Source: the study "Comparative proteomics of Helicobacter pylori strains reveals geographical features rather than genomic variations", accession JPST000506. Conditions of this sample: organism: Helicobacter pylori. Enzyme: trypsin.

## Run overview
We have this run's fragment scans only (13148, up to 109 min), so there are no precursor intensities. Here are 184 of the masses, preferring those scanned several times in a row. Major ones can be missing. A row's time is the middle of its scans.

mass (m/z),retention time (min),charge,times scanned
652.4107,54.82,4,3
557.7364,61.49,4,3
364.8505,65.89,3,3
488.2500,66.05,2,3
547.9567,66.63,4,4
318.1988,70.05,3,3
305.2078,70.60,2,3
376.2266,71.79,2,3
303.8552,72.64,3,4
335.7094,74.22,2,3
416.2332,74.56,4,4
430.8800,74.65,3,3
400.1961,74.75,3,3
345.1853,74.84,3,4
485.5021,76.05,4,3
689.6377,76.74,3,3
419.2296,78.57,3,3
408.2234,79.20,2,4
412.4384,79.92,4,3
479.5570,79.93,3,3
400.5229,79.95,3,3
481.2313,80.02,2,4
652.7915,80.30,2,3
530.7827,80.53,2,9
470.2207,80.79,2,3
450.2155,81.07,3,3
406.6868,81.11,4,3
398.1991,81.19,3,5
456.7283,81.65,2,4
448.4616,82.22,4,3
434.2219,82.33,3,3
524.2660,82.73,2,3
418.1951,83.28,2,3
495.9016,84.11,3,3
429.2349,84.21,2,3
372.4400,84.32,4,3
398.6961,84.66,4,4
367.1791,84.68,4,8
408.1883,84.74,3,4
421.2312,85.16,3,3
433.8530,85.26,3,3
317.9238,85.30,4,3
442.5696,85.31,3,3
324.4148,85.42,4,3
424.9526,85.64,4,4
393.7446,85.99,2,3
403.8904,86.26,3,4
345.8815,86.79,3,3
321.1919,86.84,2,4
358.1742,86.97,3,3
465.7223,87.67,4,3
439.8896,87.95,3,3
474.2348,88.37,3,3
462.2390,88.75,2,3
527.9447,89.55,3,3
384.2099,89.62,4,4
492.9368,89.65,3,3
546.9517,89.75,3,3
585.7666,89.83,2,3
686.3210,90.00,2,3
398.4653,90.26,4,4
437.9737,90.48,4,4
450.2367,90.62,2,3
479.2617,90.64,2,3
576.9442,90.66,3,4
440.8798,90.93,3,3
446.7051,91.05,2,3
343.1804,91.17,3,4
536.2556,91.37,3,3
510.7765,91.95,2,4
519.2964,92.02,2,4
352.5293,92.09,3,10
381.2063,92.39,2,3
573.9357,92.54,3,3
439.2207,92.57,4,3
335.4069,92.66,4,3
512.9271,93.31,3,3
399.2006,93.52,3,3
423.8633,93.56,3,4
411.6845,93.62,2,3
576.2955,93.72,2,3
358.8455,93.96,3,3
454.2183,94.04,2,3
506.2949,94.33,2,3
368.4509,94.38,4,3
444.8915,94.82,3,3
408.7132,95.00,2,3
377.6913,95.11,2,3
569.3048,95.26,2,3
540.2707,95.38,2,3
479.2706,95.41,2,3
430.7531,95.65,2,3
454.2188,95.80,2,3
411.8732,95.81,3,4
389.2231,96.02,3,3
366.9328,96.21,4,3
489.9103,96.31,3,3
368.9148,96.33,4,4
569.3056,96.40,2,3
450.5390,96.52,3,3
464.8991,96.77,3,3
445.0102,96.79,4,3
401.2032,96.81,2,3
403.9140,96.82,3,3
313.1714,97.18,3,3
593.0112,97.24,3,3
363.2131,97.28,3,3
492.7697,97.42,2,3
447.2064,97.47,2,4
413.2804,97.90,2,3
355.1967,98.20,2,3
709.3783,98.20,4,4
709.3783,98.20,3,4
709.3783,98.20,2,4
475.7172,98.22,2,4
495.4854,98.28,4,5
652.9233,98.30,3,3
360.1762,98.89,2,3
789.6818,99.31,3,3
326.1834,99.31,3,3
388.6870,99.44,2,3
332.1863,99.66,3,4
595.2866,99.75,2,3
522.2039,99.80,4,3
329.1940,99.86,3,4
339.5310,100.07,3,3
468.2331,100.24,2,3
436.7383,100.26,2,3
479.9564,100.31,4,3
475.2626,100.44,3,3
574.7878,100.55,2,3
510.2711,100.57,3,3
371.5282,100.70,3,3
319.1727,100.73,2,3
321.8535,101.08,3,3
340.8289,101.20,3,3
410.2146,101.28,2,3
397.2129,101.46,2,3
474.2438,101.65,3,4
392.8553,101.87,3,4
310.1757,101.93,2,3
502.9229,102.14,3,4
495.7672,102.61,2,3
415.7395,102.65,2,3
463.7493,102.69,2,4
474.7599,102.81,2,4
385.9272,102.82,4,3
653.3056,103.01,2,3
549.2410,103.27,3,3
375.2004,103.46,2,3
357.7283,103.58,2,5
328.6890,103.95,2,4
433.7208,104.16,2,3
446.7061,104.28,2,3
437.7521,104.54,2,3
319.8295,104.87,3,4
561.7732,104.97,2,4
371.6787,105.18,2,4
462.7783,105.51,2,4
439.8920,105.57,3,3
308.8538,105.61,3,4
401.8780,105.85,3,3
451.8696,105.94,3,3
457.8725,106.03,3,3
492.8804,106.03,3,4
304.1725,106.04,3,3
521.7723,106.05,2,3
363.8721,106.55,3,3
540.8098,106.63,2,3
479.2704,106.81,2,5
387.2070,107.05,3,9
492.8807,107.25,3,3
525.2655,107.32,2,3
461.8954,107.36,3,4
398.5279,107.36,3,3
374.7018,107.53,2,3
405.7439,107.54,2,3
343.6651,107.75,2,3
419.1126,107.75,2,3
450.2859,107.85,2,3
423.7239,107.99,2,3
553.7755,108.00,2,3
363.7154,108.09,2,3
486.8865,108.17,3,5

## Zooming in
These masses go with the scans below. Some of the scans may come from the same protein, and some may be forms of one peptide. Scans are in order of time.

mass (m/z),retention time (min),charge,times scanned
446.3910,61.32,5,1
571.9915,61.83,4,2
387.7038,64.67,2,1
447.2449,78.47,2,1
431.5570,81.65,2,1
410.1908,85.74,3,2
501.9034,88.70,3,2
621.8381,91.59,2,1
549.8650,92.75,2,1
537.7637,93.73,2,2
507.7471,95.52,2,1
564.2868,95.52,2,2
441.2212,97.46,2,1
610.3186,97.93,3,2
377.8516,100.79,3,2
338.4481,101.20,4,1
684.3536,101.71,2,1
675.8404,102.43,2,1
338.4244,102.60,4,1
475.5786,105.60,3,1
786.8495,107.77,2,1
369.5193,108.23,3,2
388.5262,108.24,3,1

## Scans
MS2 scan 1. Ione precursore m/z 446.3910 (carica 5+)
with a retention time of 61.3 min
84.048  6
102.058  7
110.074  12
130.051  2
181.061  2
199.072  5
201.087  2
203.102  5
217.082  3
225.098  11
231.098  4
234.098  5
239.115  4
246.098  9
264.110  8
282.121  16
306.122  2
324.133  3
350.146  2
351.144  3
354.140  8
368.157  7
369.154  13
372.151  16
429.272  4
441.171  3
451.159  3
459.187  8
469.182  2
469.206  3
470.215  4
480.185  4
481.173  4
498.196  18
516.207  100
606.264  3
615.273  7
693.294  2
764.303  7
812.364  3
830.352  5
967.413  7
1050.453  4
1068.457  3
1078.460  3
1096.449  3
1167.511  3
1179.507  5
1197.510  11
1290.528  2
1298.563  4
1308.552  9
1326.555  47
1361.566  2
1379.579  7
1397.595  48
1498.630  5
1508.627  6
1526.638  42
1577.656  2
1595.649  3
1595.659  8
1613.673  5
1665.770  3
First choice: TEHTHSHHTEEAESVGSHSE - secure, 99%
Labelled peaks: y5 516.207, b12 1397.595, b11 1326.555, b13 1526.638, y5-H2O 498.196, internal-GSH 282.121, y3 372.151, internal-GSHS 369.154, imm. H 110.074, b10 1197.510, internal-HS 225.098, b11-H2O 1308.552, y3-H2O 354.140, y4 459.187, internal-GSH-H2O 264.110, y6 615.273, b8 967.413, b12-H2O 1379.579, b3 368.157, b13-H2O 1508.627, b14 1613.673, b10-H2O 1179.507, a13 1498.630, b7 830.352, a2 203.102, b2 231.098, internal-HT 239.115, b9-H2O 1050.453, b5 606.264, b14-H2O 1595.649, y4-H2O 441.171, b9 1068.457, b4 469.206, y2-H2O 217.082, internal-EA 201.087, b3-H2O 350.146, y1-H2O 130.051, b6 693.294

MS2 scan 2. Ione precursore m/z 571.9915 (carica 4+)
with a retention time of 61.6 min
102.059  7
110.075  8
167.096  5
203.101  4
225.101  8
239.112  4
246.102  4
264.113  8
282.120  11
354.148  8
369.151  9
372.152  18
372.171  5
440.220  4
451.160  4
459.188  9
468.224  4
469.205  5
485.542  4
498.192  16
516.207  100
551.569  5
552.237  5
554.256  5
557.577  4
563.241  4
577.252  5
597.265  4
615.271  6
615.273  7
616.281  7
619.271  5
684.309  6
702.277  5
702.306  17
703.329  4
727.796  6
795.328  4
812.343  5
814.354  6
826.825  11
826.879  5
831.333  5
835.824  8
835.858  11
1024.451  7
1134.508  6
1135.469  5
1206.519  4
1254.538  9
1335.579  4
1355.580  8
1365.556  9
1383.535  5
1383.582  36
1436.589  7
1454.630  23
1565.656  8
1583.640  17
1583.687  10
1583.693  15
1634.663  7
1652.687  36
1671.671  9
First choice: TEHTHSHH[+57.0215]TEEAESVGSHSE - uncertain, 40%; TEHTH[+57.0215]SHHTEEAESVGSHSE - outside chance, 10%; TEHTHSH[+57.0215]HTEEAESVGSHSE - outside chance, 10%
The fragments leave the site open.
Labelled peaks (top candidate): y5 516.207, b14-H2O 1652.687, b11 1383.582, b12 1454.630, y3 372.152, y7 702.306, b13 1583.640, y5-H2O 498.192, internal-GSH 282.120, b14++ 835.858, b14-H2O++ 826.825, internal-GSHS 369.151, y4 459.188, b10 1254.538, b11-H2O 1365.556, b13-H2O 1565.656, a11 1355.580, internal-HS 225.101, b12-H2O 1436.589, b8 1024.451, y6 615.273, b12++ 727.796, y8 831.333, b4 469.205, b7-H2O 812.343, b12+++ 485.542, a2 203.101, b9++ 563.241, y6-H2O 597.265

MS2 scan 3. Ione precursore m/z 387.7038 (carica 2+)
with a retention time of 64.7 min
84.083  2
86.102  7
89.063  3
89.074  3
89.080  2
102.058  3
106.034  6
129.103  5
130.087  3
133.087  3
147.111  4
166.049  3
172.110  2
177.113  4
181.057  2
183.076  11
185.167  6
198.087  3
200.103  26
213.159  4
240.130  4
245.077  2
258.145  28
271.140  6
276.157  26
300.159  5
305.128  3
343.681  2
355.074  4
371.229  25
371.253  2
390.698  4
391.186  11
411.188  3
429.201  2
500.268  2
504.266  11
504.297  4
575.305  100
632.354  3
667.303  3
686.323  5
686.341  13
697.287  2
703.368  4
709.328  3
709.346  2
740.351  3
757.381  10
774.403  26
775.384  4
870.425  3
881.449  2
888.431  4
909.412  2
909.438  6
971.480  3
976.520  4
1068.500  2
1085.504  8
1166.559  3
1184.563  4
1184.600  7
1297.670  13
First choice: AQALDEK - secure, 99%
Labelled peaks: y5 575.305, y2-H2O 258.145, b2 200.103, y2 276.157, p 774.403, y6-NH3 686.341, y3 391.186, b2-NH3 183.076, y4 504.266, b3 271.140, y1-H2O 129.103, y6 703.368, y1 147.111, y1-NH3 130.087, internal-DE 245.077, internal-ALDE 429.201, a2 172.110

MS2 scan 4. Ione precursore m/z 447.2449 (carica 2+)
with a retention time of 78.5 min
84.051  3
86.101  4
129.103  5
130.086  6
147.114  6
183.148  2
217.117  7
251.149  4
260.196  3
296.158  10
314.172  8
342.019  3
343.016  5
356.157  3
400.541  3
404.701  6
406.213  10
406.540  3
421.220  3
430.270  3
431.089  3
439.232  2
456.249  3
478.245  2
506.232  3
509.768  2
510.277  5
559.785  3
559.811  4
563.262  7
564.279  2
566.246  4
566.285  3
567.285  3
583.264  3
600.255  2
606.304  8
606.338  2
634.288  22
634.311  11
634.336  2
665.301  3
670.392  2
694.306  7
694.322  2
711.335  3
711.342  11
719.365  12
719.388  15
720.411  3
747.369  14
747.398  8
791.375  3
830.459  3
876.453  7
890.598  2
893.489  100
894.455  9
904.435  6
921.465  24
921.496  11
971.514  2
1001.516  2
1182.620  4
First choice: unidentified

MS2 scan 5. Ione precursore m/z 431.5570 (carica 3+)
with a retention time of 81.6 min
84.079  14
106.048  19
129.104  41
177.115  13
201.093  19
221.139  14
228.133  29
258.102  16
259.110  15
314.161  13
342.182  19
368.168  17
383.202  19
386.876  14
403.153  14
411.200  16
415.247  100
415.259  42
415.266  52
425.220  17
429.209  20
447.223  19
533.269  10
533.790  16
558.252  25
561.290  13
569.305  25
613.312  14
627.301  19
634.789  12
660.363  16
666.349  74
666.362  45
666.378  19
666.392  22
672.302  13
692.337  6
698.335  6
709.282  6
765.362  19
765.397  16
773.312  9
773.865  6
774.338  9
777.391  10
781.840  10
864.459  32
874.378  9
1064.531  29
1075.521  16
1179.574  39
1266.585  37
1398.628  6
First choice: [+57.0215]-VANSPTPIGHDK - outside chance, 35%
Labelled peaks: y6 666.362, a1 129.104, y8 864.459, b2 228.133, y5 569.305, b4 429.209, b6 627.301, b3 342.182, b4-H2O 411.200, imm. K-NH3 84.079, y10++ 533.269

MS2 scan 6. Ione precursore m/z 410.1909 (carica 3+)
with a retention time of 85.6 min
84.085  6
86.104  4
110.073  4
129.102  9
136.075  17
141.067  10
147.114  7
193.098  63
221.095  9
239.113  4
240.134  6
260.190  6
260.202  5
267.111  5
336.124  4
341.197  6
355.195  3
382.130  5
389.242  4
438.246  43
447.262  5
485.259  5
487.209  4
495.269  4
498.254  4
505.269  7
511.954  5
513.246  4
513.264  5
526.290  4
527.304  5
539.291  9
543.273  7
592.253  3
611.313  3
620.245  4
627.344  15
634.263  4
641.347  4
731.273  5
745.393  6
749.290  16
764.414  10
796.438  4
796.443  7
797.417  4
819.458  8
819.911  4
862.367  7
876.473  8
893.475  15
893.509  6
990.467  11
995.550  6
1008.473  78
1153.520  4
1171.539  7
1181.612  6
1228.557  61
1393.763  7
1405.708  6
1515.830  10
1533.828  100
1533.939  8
First choice: GYDEHTHELK - secure, 99%
Labelled peaks: y8 1008.473, a2 193.098, imm. Y 136.075, y5 627.344, y8-H2O 990.467, y6 764.414, b2 221.095, y1-H2O 129.102, y9 1171.539, y1 147.114, y2 260.202, y9-H2O 1153.520, y3 389.242, b3 336.124, imm. H 110.073, y4 526.290

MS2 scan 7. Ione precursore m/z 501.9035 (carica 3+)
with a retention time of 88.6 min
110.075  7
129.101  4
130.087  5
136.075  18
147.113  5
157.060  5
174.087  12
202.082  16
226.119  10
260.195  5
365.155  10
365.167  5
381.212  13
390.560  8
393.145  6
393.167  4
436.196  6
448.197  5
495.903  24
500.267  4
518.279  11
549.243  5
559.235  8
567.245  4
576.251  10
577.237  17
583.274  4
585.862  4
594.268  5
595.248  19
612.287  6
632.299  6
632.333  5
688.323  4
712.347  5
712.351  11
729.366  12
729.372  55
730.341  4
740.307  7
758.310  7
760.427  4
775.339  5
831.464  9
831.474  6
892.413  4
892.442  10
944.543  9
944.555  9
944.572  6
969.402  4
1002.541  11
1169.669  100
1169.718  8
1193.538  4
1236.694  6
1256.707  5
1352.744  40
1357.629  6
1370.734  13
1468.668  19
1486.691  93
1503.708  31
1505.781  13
First choice: QSGHTTYPNHSFK - secure, 99%
Labelled peaks: p 1503.708, p-H2O+++ 495.903, b6-NH3 595.248, imm. Y 136.075, y3 381.212, y6 729.366, y4 518.279, y7 892.442, b7-NH3 758.310, b4-NH3 393.145, internal-PNHS 436.196, y12-H2O 1357.629, y6-NH3 712.347, b6-H2O 594.268, y1-NH3 130.087, y1 147.113, b7 775.339, y1-H2O 129.101, b9-NH3 969.402, y4-H2O 500.267, y12++ 688.323

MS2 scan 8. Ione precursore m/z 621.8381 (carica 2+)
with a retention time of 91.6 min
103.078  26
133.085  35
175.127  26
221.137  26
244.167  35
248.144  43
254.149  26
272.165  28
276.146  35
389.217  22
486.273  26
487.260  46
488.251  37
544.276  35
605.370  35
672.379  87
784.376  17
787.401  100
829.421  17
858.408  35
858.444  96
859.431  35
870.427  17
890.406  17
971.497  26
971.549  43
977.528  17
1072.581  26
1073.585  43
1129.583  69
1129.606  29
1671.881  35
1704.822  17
First choice: IGTLADK[+57.0215]PNEK - favoured, 65%; IGTLADKPNE[+57.0215]K - outside chance, 5%
The fragments leave the site open.
Labelled peaks (top candidate): y6 787.401, y7 858.444, y5 672.379, y10 1129.583, y4 487.260, y8 971.549, a3 244.167, b3 272.165, y8++ 486.273, b3-H2O 254.149, y9 1072.581

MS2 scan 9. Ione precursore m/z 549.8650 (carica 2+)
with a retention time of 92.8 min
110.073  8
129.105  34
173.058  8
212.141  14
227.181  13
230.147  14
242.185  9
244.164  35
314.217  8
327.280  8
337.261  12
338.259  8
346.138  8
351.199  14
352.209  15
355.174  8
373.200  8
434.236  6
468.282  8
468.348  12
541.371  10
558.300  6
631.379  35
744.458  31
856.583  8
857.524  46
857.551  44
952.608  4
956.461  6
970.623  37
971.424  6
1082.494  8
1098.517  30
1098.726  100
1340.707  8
First choice: KIILSATKPK - probable, 95%
Labelled peaks: y8 857.551, y9 970.623, y6 631.379, y2 244.164, y7 744.458, b4 468.348, b3-H2O 337.261, b2 242.185, a3 327.280, b9 952.608

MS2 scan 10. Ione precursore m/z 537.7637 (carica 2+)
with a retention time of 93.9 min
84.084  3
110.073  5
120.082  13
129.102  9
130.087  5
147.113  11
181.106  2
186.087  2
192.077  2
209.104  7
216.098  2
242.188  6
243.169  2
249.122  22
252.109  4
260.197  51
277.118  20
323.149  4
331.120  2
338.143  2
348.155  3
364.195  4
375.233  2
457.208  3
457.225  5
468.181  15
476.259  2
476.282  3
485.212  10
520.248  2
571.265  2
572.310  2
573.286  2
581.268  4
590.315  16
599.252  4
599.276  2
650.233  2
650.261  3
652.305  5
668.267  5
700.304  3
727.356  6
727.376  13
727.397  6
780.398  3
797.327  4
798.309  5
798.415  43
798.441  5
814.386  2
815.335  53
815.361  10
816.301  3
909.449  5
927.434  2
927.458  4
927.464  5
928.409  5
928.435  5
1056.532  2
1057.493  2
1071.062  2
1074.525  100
First choice: FEAHNTDLK - secure, 99%
Labelled peaks: p 1074.525, b7 815.335, y2 260.197, y7 798.415, a2 249.122, b2 277.118, y5 590.315, internal-HNTD 468.181, imm. F 120.082, y6 727.376, y1 147.113, b4 485.212, y1-H2O 129.102, internal-AH 209.104, y2-H2O 242.188, y1-NH3 130.087, b8 928.409, y8-H2O 909.449, b7-NH3 798.309, imm. H 110.073, internal-HN 252.109, b7-H2O 797.327, y8 927.458, b5 599.252, y6++ 364.195, internal-AHN 323.149, b3 348.155, b6 700.304, y7-H2O 780.398, y5-NH3 573.286, internal-NT 216.098, y2-NH3 243.169, a5 571.265, internal-EAH 338.143, y5-H2O 572.310

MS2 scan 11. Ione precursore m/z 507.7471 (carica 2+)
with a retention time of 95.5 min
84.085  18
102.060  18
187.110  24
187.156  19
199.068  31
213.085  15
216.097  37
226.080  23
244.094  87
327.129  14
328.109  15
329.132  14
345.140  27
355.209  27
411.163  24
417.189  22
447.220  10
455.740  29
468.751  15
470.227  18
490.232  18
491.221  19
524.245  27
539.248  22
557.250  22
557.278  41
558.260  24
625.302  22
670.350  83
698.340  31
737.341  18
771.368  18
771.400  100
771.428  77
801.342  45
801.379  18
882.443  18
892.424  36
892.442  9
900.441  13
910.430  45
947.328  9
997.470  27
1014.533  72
First choice: NETLSDHAK - secure, 99%
Labelled peaks: y7 771.400, b2 244.094, y6 670.350, a2 216.097, b3 345.140, y3 355.209, internal-SDHA 411.163, b2-H2O 226.080, y8-H2O 882.443, b3-NH3 328.109, b3-H2O 327.129, y8 900.441

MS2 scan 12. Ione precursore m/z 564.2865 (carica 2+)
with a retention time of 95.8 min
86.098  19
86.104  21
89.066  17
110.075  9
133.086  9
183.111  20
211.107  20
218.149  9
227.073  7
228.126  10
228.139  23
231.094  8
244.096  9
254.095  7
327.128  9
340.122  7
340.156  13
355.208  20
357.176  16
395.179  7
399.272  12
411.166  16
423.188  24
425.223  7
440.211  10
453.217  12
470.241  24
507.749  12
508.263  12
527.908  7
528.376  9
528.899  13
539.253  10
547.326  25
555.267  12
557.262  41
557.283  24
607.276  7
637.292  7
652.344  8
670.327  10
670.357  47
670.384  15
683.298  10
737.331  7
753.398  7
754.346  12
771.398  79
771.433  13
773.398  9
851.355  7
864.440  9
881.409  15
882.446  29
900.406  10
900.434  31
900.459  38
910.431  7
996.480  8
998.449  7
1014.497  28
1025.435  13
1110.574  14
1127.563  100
Compared with scan 11, the neutral mass is about 113.08 Da heavier. The peaks in common include that scan's y3, y6, y7 and y8. Moved by the same mass: scan 11's b2 to 357.176 (b3 here).
First choice: LNETLSDHAK - secure, 99%
Labelled peaks: y7 771.398, y6 670.357, y5 557.262, y8 900.434, y8-H2O 882.446, y9 1014.497, y4 470.241, b2 228.139, b2-NH3 211.107, y3 355.208, imm. L/I 86.098, b3 357.176, internal-SDHA 411.166, b3-NH3 340.156, y4-NH3 453.217, y9++ 507.749, b4-H2O 440.211, y5-H2O 539.253, y2 218.149, internal-NE 244.096, y6-H2O 652.344, y9-H2O 996.480, y7-H2O 753.398, b8 910.431

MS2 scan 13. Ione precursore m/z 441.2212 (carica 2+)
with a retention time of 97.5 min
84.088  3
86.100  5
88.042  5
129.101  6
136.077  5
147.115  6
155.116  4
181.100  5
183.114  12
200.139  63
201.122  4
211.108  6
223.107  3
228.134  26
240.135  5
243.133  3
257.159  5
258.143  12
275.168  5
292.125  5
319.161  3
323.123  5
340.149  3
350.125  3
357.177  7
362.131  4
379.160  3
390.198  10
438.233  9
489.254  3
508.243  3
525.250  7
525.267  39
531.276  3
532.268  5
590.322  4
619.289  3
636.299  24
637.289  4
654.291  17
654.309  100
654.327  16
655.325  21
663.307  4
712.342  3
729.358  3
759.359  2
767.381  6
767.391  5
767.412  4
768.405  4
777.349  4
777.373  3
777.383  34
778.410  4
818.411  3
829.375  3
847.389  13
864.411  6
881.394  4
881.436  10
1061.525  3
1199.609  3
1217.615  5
First choice: NLESYQK - secure, 99%
Labelled peaks: y5 654.309, a2 200.139, y4 525.267, b2 228.134, y5-H2O 636.299, y2-NH3 258.143, p 881.436, y3 438.233, b3 357.177, y1-H2O 129.101, b2-NH3 211.108, y1 147.115, y2 275.168, imm. Y 136.077, y6 767.391, y2-H2O 257.159, y5-NH3 637.289, internal-LE 243.133, internal-SYQ 379.160, b3-NH3 340.149, y4-NH3 508.243

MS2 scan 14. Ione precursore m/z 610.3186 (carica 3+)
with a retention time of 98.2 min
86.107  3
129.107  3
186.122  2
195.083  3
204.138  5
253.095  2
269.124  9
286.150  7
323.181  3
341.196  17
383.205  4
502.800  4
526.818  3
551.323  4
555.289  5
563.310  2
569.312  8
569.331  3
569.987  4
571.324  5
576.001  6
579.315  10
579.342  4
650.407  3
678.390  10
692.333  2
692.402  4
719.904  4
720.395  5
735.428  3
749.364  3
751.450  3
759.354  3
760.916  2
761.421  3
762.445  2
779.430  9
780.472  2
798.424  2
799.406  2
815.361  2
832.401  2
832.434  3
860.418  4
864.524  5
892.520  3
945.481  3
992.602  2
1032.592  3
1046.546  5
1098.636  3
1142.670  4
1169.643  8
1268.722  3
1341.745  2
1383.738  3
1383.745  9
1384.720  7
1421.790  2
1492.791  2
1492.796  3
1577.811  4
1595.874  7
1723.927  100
First choice: unknown

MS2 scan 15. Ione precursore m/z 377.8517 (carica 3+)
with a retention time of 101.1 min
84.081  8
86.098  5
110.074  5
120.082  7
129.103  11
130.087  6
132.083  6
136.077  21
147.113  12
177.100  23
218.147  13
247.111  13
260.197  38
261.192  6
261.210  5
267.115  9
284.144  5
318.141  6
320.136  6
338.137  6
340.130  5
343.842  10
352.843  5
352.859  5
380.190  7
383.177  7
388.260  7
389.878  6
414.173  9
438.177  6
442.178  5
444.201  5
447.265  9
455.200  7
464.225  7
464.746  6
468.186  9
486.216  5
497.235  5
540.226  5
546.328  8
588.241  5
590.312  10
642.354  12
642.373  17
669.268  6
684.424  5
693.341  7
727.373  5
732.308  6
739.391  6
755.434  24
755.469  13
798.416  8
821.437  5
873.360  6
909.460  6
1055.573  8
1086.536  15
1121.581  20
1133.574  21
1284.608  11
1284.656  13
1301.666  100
Against scan 10, the neutral mass is about 57.02 Da heavier. Recurring here: scan 10's y1, y2, y5, y6 and y7.
First choice: [+57.0215]-FEAHNTDLK - favoured, 80%; FE[+57.0215]AHNTDLK - outside chance, 5%
The fragments leave the site open.
Labelled peaks (top candidate): y2 260.197, a1 177.100, y1 147.113, y1-H2O 129.103, y5 590.312, internal-HNTD 468.186, y7 798.416, imm. K-NH3 84.081, imm. F 120.082, y8++ 464.225, b5-NH3++ 320.136, y8-H2O 909.460, y1-NH3 130.087, imm. H 110.074, imm. L/I 86.098, y6 727.373

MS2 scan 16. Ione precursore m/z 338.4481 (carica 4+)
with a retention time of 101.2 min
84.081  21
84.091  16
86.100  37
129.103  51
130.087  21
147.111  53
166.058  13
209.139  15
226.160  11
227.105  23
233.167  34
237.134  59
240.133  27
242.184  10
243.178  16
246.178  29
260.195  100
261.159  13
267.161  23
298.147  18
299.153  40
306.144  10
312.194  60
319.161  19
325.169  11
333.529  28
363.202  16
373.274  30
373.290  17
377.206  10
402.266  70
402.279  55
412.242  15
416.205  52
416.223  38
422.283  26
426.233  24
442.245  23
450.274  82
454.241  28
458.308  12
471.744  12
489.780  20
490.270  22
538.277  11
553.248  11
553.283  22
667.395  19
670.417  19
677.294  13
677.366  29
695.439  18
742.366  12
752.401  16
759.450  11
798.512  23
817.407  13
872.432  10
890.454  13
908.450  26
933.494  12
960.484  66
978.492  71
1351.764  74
First choice: VHSTQKPEALLK - probable, 95%
Labelled peaks: y2 260.195, b9 978.492, b9-H2O 960.484, b2 237.134, y1 147.111, y1-H2O 129.103, y3 373.274, b8++ 454.241, internal-KPEA 426.233, y7 798.512, b5 553.283, y1-NH3 130.087, imm. K-NH3 84.081, y6 670.417, a2 209.139, b8-NH3 890.454, y2-H2O 242.184

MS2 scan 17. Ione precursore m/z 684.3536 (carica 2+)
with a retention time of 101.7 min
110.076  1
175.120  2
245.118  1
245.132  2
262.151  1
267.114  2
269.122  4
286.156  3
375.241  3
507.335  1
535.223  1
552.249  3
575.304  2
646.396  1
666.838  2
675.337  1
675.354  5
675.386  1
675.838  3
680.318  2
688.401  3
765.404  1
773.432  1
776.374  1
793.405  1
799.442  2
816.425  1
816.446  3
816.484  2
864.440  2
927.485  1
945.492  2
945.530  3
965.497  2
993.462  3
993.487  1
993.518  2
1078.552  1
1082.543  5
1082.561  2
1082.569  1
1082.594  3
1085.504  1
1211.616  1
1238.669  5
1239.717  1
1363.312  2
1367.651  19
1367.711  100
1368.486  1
First choice: ERHEQIAEISR - secure, 99%
Labelled peaks: p 1367.711, p-H2O++ 675.354, y10 1238.669, b2-NH3 269.122, y7 816.446, p-NH3++ 675.838, y3 375.241, y6 688.401, b4 552.249, b2 286.156, y1 175.120, y8 945.492, b7 864.440, y9 1082.561, y5 575.304, b5 680.318, y7-NH3 799.442, b4-NH3 535.223, b8 993.487, y2 262.151, a6 765.404, b6 793.405, y8-H2O 927.485, b6-NH3 776.374

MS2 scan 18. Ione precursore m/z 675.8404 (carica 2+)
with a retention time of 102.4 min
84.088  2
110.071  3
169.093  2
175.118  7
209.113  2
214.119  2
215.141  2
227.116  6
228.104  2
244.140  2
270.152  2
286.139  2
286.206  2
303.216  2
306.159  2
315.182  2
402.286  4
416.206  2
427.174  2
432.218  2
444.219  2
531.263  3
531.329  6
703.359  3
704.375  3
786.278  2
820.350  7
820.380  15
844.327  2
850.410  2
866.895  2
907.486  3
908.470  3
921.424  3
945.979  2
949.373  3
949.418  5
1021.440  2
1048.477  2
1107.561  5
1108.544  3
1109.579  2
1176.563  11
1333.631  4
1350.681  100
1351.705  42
First choice: SRAEGFGDEVKR - secure, 99%
Labelled peaks: p 1350.681, b11 1176.563, b8 820.350, y1 175.118, y4 531.329, b2-NH3 227.116, b9 949.418, y10 1107.561, y3 402.286, y8 907.486, b4 444.219, b10 1048.477, b2 244.140, y2 303.216, b3 315.182

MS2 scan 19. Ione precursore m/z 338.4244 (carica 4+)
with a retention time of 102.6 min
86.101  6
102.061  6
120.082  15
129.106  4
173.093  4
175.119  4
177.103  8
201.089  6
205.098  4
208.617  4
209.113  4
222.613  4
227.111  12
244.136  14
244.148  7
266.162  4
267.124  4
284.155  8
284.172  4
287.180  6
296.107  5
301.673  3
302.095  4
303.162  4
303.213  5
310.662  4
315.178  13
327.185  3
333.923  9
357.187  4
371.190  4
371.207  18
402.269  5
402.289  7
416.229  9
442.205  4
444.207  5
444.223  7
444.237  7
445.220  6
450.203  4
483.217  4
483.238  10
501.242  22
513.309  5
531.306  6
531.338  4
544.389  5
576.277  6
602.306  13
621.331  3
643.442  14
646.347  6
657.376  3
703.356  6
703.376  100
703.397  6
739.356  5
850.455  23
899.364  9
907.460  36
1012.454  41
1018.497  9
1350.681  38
Same neutral mass as scan 18, at another charge and at about the same time. Shared peaks include that scan's b2, b3, b4, y1, y2 and y3.
First choice: SRAEGFGDEVKR - secure, 99%
Labelled peaks: y6 703.376, p 1350.681, y8 907.460, y7 850.455, b5 501.242, imm. F 120.082, b2 244.136, b3 315.178, b2-NH3 227.111, b5-H2O 483.238, a4 416.229, y9-H2O 1018.497, p-H2O++++ 333.923, internal-GF-CO 177.103, y7+++ 284.155, y3 402.289, b4 444.223, y5 646.347, internal-AE 201.089, a3 287.180, y2 303.213, y4-H2O 513.309, y8+++ 303.162, internal-GF 205.098, b4++ 222.613, y4++ 266.162, internal-RAE 357.187, internal-AE-CO 173.093, y1 175.119

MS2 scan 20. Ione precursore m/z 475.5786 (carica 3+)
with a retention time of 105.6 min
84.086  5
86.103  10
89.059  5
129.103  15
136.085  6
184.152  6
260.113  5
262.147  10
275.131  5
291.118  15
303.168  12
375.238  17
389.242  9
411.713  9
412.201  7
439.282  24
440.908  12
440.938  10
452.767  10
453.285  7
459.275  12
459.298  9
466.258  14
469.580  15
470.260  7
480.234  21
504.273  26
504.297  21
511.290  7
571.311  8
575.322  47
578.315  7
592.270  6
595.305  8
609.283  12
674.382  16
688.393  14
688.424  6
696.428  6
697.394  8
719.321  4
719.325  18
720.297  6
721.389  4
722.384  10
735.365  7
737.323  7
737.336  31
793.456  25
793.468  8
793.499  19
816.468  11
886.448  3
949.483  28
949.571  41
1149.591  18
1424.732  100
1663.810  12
Against scan 17, the neutral mass is about 57.02 Da heavier. The peaks in common include scan 17's y2, y3 and y6. Moved by the same mass: that scan's b4 to 609.283, b5 to 737.336.
First choice: ERH[+57.0215]EQIAEISR - uncertain, 50%; [+57.0215]-ERHEQIAEISR - outside chance, 10%; E[+57.0215]RHEQIAEISR - outside chance, 10%
The fragments leave the site open.
Labelled peaks (top candidate): p 1424.732, y5 575.322, b5 737.336, y4 504.273, b3 480.234, y3 375.238, p-H2O+++ 469.580, y6 688.393, b4 609.283, y7 816.468, y2 262.147, b5-NH3 720.297, b5-H2O 719.321

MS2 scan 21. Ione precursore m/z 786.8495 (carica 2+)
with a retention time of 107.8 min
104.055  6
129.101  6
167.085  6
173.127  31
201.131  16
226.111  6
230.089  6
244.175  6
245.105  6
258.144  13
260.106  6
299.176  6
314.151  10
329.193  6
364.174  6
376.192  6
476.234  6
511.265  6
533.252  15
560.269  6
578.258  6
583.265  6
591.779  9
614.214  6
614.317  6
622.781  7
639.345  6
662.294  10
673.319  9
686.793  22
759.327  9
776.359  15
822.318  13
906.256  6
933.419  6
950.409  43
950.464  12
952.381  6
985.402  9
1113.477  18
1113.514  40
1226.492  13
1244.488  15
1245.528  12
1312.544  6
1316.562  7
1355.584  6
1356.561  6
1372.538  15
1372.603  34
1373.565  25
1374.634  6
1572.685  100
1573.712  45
First choice: TVGAMYSSNERDDK - probable, 90%
Labelled peaks: p 1572.685, y8 950.409, y12 1372.603, a2 173.127, y12++ 686.793, y9 1113.477, y6 776.359, b3 258.144, y10-H2O 1226.492, y6-NH3 759.327, imm. M 104.055, y1-H2O 129.101, internal-GAM 260.106

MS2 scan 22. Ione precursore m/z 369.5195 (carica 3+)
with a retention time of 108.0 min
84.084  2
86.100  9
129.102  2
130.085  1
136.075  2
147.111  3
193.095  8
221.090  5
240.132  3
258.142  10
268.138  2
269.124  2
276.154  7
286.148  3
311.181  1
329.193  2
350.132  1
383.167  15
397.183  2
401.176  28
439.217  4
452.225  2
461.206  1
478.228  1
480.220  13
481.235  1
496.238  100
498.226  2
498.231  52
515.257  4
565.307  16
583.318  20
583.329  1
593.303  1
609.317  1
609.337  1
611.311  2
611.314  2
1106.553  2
First choice: ERDPIGYEK - secure, 99%
Labelled peaks: y4 496.238, b4 498.231, b3 401.176, a5 583.318, b3-H2O 383.167, b4-H2O 480.220, y2-H2O 258.142, internal-GY-CO 193.095, y2 276.154, internal-GY 221.090, y3 439.217, b2 286.148, y1 147.111, y1-H2O 129.102, b2-NH3 269.124, b2-H2O 268.138, imm. Y 136.075, b5 611.314, y5 609.317, y1-NH3 130.085, b5-H2O 593.303, y4-H2O 478.228, internal-GYE 350.132

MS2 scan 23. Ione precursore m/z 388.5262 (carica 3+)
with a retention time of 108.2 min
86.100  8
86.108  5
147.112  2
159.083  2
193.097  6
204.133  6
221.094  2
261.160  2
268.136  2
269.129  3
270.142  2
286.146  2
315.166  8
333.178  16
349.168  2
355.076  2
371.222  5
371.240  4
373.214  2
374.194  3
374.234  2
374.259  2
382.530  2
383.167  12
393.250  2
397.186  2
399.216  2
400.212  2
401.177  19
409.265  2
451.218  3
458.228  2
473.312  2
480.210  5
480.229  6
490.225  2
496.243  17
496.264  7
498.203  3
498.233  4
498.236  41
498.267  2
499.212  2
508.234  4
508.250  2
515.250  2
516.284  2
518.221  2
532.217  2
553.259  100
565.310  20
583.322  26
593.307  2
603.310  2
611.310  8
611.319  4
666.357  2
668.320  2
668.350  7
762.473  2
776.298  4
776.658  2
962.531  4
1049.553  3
Relative to scan 22, this peptide measures about 57.02 Da heavier. Recurring here: scan 22's b2, b3, b4 and b5. Shifted by that mass: scan 22's y1 to 204.133, y2 to 333.178, y3 to 496.243, y4 to 553.259.
First choice: ERDPIGYEK[+57.0215] - favoured, 65%; ERDPIGYE[+57.0215]K - outside chance, 10%
The fragments leave the site open.
Labelled peaks (top candidate): y4 553.259, a5 583.322, b3 401.177, y3 496.243, y2 333.178, b3-H2O 383.167, y2-H2O 315.166, y1 204.133, b4-H2O 480.229, internal-GY-CO 193.097, b4 498.233, b5 611.319, b2-NH3 269.129, internal-GY 221.094, p-H2O+++ 382.530, y5 666.357, b2 286.146, b2-H2O 268.136, b5-H2O 593.307

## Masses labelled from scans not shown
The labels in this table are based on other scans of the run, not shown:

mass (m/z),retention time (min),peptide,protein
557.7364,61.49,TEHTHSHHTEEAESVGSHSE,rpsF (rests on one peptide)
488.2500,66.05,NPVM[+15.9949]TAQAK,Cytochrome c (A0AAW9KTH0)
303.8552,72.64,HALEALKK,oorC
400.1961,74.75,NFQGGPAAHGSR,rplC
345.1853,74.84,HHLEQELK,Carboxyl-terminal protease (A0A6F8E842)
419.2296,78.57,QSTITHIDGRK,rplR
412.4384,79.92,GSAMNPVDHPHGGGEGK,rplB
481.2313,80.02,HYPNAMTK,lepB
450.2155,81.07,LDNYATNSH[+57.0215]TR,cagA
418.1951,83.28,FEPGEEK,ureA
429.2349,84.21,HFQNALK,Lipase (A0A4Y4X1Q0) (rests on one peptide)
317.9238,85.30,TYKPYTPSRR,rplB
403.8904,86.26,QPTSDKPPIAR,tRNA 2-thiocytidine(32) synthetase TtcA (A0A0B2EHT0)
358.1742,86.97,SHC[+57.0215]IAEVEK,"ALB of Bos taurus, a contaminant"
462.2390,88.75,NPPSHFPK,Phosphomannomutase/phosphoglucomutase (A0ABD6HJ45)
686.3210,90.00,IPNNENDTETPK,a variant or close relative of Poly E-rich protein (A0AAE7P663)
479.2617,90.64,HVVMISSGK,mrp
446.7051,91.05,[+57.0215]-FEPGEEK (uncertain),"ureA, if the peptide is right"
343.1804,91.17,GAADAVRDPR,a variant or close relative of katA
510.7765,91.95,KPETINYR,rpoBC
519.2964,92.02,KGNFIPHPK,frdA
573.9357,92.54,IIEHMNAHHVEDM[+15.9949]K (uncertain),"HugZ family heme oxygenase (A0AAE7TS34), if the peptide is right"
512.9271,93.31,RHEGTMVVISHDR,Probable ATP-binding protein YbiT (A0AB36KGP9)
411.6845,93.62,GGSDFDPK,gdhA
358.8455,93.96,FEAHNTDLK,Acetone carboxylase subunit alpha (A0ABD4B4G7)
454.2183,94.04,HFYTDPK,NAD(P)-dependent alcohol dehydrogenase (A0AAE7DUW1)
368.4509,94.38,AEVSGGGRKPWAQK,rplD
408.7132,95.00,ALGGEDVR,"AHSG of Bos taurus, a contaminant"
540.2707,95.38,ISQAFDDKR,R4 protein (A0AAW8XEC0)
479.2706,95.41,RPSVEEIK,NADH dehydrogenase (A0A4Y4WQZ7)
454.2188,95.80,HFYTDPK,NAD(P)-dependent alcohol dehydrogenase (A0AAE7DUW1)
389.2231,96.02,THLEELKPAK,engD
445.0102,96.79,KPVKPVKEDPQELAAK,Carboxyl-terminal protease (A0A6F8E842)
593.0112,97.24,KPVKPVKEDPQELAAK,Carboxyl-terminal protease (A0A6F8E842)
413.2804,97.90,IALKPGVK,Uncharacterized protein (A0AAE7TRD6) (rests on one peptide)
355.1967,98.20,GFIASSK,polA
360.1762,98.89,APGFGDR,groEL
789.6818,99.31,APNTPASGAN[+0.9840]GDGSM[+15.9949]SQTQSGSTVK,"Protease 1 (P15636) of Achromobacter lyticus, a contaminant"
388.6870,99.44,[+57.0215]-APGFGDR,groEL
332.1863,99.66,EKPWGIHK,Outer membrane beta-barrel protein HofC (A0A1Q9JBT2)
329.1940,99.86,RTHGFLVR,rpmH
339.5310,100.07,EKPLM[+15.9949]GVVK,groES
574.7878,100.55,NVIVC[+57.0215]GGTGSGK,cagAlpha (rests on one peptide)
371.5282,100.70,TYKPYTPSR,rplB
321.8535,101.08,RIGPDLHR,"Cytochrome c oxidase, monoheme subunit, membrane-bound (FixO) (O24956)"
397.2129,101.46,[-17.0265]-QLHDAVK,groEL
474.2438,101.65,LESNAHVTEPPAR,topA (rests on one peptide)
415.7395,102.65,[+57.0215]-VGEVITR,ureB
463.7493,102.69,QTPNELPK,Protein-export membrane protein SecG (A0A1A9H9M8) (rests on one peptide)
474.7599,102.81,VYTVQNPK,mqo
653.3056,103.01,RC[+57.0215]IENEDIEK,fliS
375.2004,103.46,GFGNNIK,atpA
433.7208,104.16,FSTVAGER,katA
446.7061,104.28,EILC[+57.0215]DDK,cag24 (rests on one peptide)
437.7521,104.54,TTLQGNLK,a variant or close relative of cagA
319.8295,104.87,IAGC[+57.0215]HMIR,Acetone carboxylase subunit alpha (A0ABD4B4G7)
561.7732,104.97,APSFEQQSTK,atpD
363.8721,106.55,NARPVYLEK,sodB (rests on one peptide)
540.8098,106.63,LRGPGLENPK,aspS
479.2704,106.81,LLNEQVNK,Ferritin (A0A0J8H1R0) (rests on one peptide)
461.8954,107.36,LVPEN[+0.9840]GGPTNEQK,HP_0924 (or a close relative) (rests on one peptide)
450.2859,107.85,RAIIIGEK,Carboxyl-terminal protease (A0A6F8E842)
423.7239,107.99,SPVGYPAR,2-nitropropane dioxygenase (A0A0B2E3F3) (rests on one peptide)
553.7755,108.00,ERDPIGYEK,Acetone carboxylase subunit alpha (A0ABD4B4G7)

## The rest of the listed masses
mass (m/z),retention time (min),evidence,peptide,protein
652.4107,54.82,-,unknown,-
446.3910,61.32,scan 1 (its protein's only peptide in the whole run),TEHTHSHHTEEAESVGSHSE,rpsF (rests on one peptide)
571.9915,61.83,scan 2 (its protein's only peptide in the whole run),TEHTHSHH[+57.0215]TEEAESVGSHSE (only a guess),"rpsF, if the peptide is right (rests on one peptide)"
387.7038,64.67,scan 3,AQALDEK,a variant or close relative of hpaA
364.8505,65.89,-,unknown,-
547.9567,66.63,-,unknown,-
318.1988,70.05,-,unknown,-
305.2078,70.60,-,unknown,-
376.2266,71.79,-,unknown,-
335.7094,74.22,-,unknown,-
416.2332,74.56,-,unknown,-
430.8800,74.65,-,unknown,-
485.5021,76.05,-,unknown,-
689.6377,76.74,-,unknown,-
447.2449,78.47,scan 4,unknown,-
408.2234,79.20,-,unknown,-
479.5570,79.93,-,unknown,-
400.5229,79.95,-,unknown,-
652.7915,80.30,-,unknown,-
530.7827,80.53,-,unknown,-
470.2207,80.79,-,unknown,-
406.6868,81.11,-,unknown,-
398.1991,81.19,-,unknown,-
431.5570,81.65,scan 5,[+57.0215]-VANSPTPIGHDK (only a guess),"DUF342 domain-containing protein (A0AAD1DD25), if the peptide is right"
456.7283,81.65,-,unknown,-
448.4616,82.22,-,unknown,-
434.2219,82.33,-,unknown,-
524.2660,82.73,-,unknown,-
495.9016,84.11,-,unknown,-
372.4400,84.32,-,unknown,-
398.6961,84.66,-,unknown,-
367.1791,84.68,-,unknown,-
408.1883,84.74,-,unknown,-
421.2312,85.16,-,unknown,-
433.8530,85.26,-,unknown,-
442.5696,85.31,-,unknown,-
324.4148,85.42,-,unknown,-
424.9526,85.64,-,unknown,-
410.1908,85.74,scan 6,GYDEHTHELK,L-glutamate gamma-semialdehyde dehydrogenase (A0A7K1NZN3)
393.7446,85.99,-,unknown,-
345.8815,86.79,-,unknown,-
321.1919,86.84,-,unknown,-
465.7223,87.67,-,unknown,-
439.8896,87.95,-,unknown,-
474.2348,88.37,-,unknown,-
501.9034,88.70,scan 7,QSGHTTYPNHSFK,L-glutamate gamma-semialdehyde dehydrogenase (A0A7K1NZN3)
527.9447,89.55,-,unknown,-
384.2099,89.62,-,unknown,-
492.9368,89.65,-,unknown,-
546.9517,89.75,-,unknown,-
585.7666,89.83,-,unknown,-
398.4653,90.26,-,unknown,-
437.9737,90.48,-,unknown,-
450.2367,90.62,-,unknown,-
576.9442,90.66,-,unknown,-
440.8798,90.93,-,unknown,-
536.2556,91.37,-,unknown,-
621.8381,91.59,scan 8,IGTLADK[+57.0215]PNEK (uncertain),"a variant or close relative of L-glutamate gamma-semialdehyde dehydrogenase (A0A7K1NZN3), if the peptide is right"
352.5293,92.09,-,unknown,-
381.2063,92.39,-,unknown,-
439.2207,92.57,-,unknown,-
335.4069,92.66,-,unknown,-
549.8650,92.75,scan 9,KIILSATKPK,Methyltransferase (A0A2T6SRD5)
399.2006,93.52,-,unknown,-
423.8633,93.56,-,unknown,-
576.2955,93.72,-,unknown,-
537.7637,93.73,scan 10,FEAHNTDLK,Acetone carboxylase subunit alpha (A0ABD4B4G7)
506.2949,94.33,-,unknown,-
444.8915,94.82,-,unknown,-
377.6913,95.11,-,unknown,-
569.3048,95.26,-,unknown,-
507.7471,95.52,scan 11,NETLSDHAK,NAD(P)H-dependent oxidoreductase (A0A5M8VN75)
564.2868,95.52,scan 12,LNETLSDHAK,NAD(P)H-dependent oxidoreductase (A0A5M8VN75)
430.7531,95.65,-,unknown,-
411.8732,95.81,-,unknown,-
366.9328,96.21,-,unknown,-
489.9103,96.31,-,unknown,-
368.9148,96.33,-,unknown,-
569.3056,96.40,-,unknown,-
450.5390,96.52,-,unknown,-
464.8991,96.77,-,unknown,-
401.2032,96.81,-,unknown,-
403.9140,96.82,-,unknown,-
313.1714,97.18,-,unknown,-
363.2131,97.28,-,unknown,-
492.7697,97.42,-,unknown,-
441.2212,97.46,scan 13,NLESYQK,hpaA
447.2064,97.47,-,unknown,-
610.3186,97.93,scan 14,unknown,-
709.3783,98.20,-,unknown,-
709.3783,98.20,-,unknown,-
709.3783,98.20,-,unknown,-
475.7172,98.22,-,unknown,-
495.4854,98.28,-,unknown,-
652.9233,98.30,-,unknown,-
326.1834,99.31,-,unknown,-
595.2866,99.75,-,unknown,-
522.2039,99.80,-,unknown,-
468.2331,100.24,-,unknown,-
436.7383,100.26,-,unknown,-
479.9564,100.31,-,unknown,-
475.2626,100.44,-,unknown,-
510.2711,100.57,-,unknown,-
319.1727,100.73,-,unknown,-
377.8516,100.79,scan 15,[+57.0215]-FEAHNTDLK (site uncertain),Acetone carboxylase subunit alpha (A0ABD4B4G7)
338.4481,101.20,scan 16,VHSTQKPEALLK,Methyltransferase (A0A2T6SRD5)
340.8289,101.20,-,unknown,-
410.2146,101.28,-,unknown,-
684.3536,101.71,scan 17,ERHEQIAEISR,Replicative DNA helicase (A0A6F8EFF1)
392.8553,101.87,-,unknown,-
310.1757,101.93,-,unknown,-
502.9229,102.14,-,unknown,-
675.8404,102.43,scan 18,SRAEGFGDEVKR,gatA
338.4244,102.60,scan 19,SRAEGFGDEVKR,gatA
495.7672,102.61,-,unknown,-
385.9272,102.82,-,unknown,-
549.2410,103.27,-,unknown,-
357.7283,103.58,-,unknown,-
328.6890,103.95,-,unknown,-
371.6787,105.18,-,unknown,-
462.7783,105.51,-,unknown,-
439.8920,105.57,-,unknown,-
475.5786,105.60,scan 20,ERH[+57.0215]EQIAEISR (uncertain),"Replicative DNA helicase (A0A6F8EFF1), if the peptide is right"
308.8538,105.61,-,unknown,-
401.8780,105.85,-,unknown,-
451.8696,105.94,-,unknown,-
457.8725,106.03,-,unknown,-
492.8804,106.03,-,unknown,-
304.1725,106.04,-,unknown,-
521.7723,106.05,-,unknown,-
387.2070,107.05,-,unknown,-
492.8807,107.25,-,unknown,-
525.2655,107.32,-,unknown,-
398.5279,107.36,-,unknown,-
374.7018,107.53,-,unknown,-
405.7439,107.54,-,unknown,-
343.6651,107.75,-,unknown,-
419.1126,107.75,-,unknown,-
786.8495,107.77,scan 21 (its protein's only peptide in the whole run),TVGAMYSSNERDDK,DEAD/DEAH box helicase (A0A438ZMB3) (rests on one peptide)
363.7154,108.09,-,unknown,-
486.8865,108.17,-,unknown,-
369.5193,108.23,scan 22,ERDPIGYEK,Acetone carboxylase subunit alpha (A0ABD4B4G7)
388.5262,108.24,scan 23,ERDPIGYEK[+57.0215] (uncertain),"Acetone carboxylase subunit alpha (A0ABD4B4G7), if the peptide is right"

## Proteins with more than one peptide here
- Scans 3 and 13: 2 peptides of Neuraminyllactose-binding hemagglutinin (hpaA, Q48254) or of its close relatives.
- Scans 6 and 7: 2 peptides of L-glutamate gamma-semialdehyde dehydrogenase (F7218_02085, A0A7K1NZN3). These scans cover residues 465-477 and 990-999 of its 1185 residues. Scan 8 may belong here too.
- Scans 9 and 16: 2 peptides of Methyltransferase (C2R92_05835, A0A2T6SRD5). These scans cover residues 190-211 of its 359 residues.
- Scans 10, 15 and 22: 2 peptides of Acetone carboxylase subunit alpha (AM496_06920, A0ABD4B4G7). These scans cover residues 38-46 and 547-555 of its 765 residues. Scan 23 may belong here too.
- Scans 11 and 12: 2 peptides of NAD(P)H-dependent oxidoreductase (F7218_07480, A0A5M8VN75). These scans cover residues 20-29 of its 194 residues.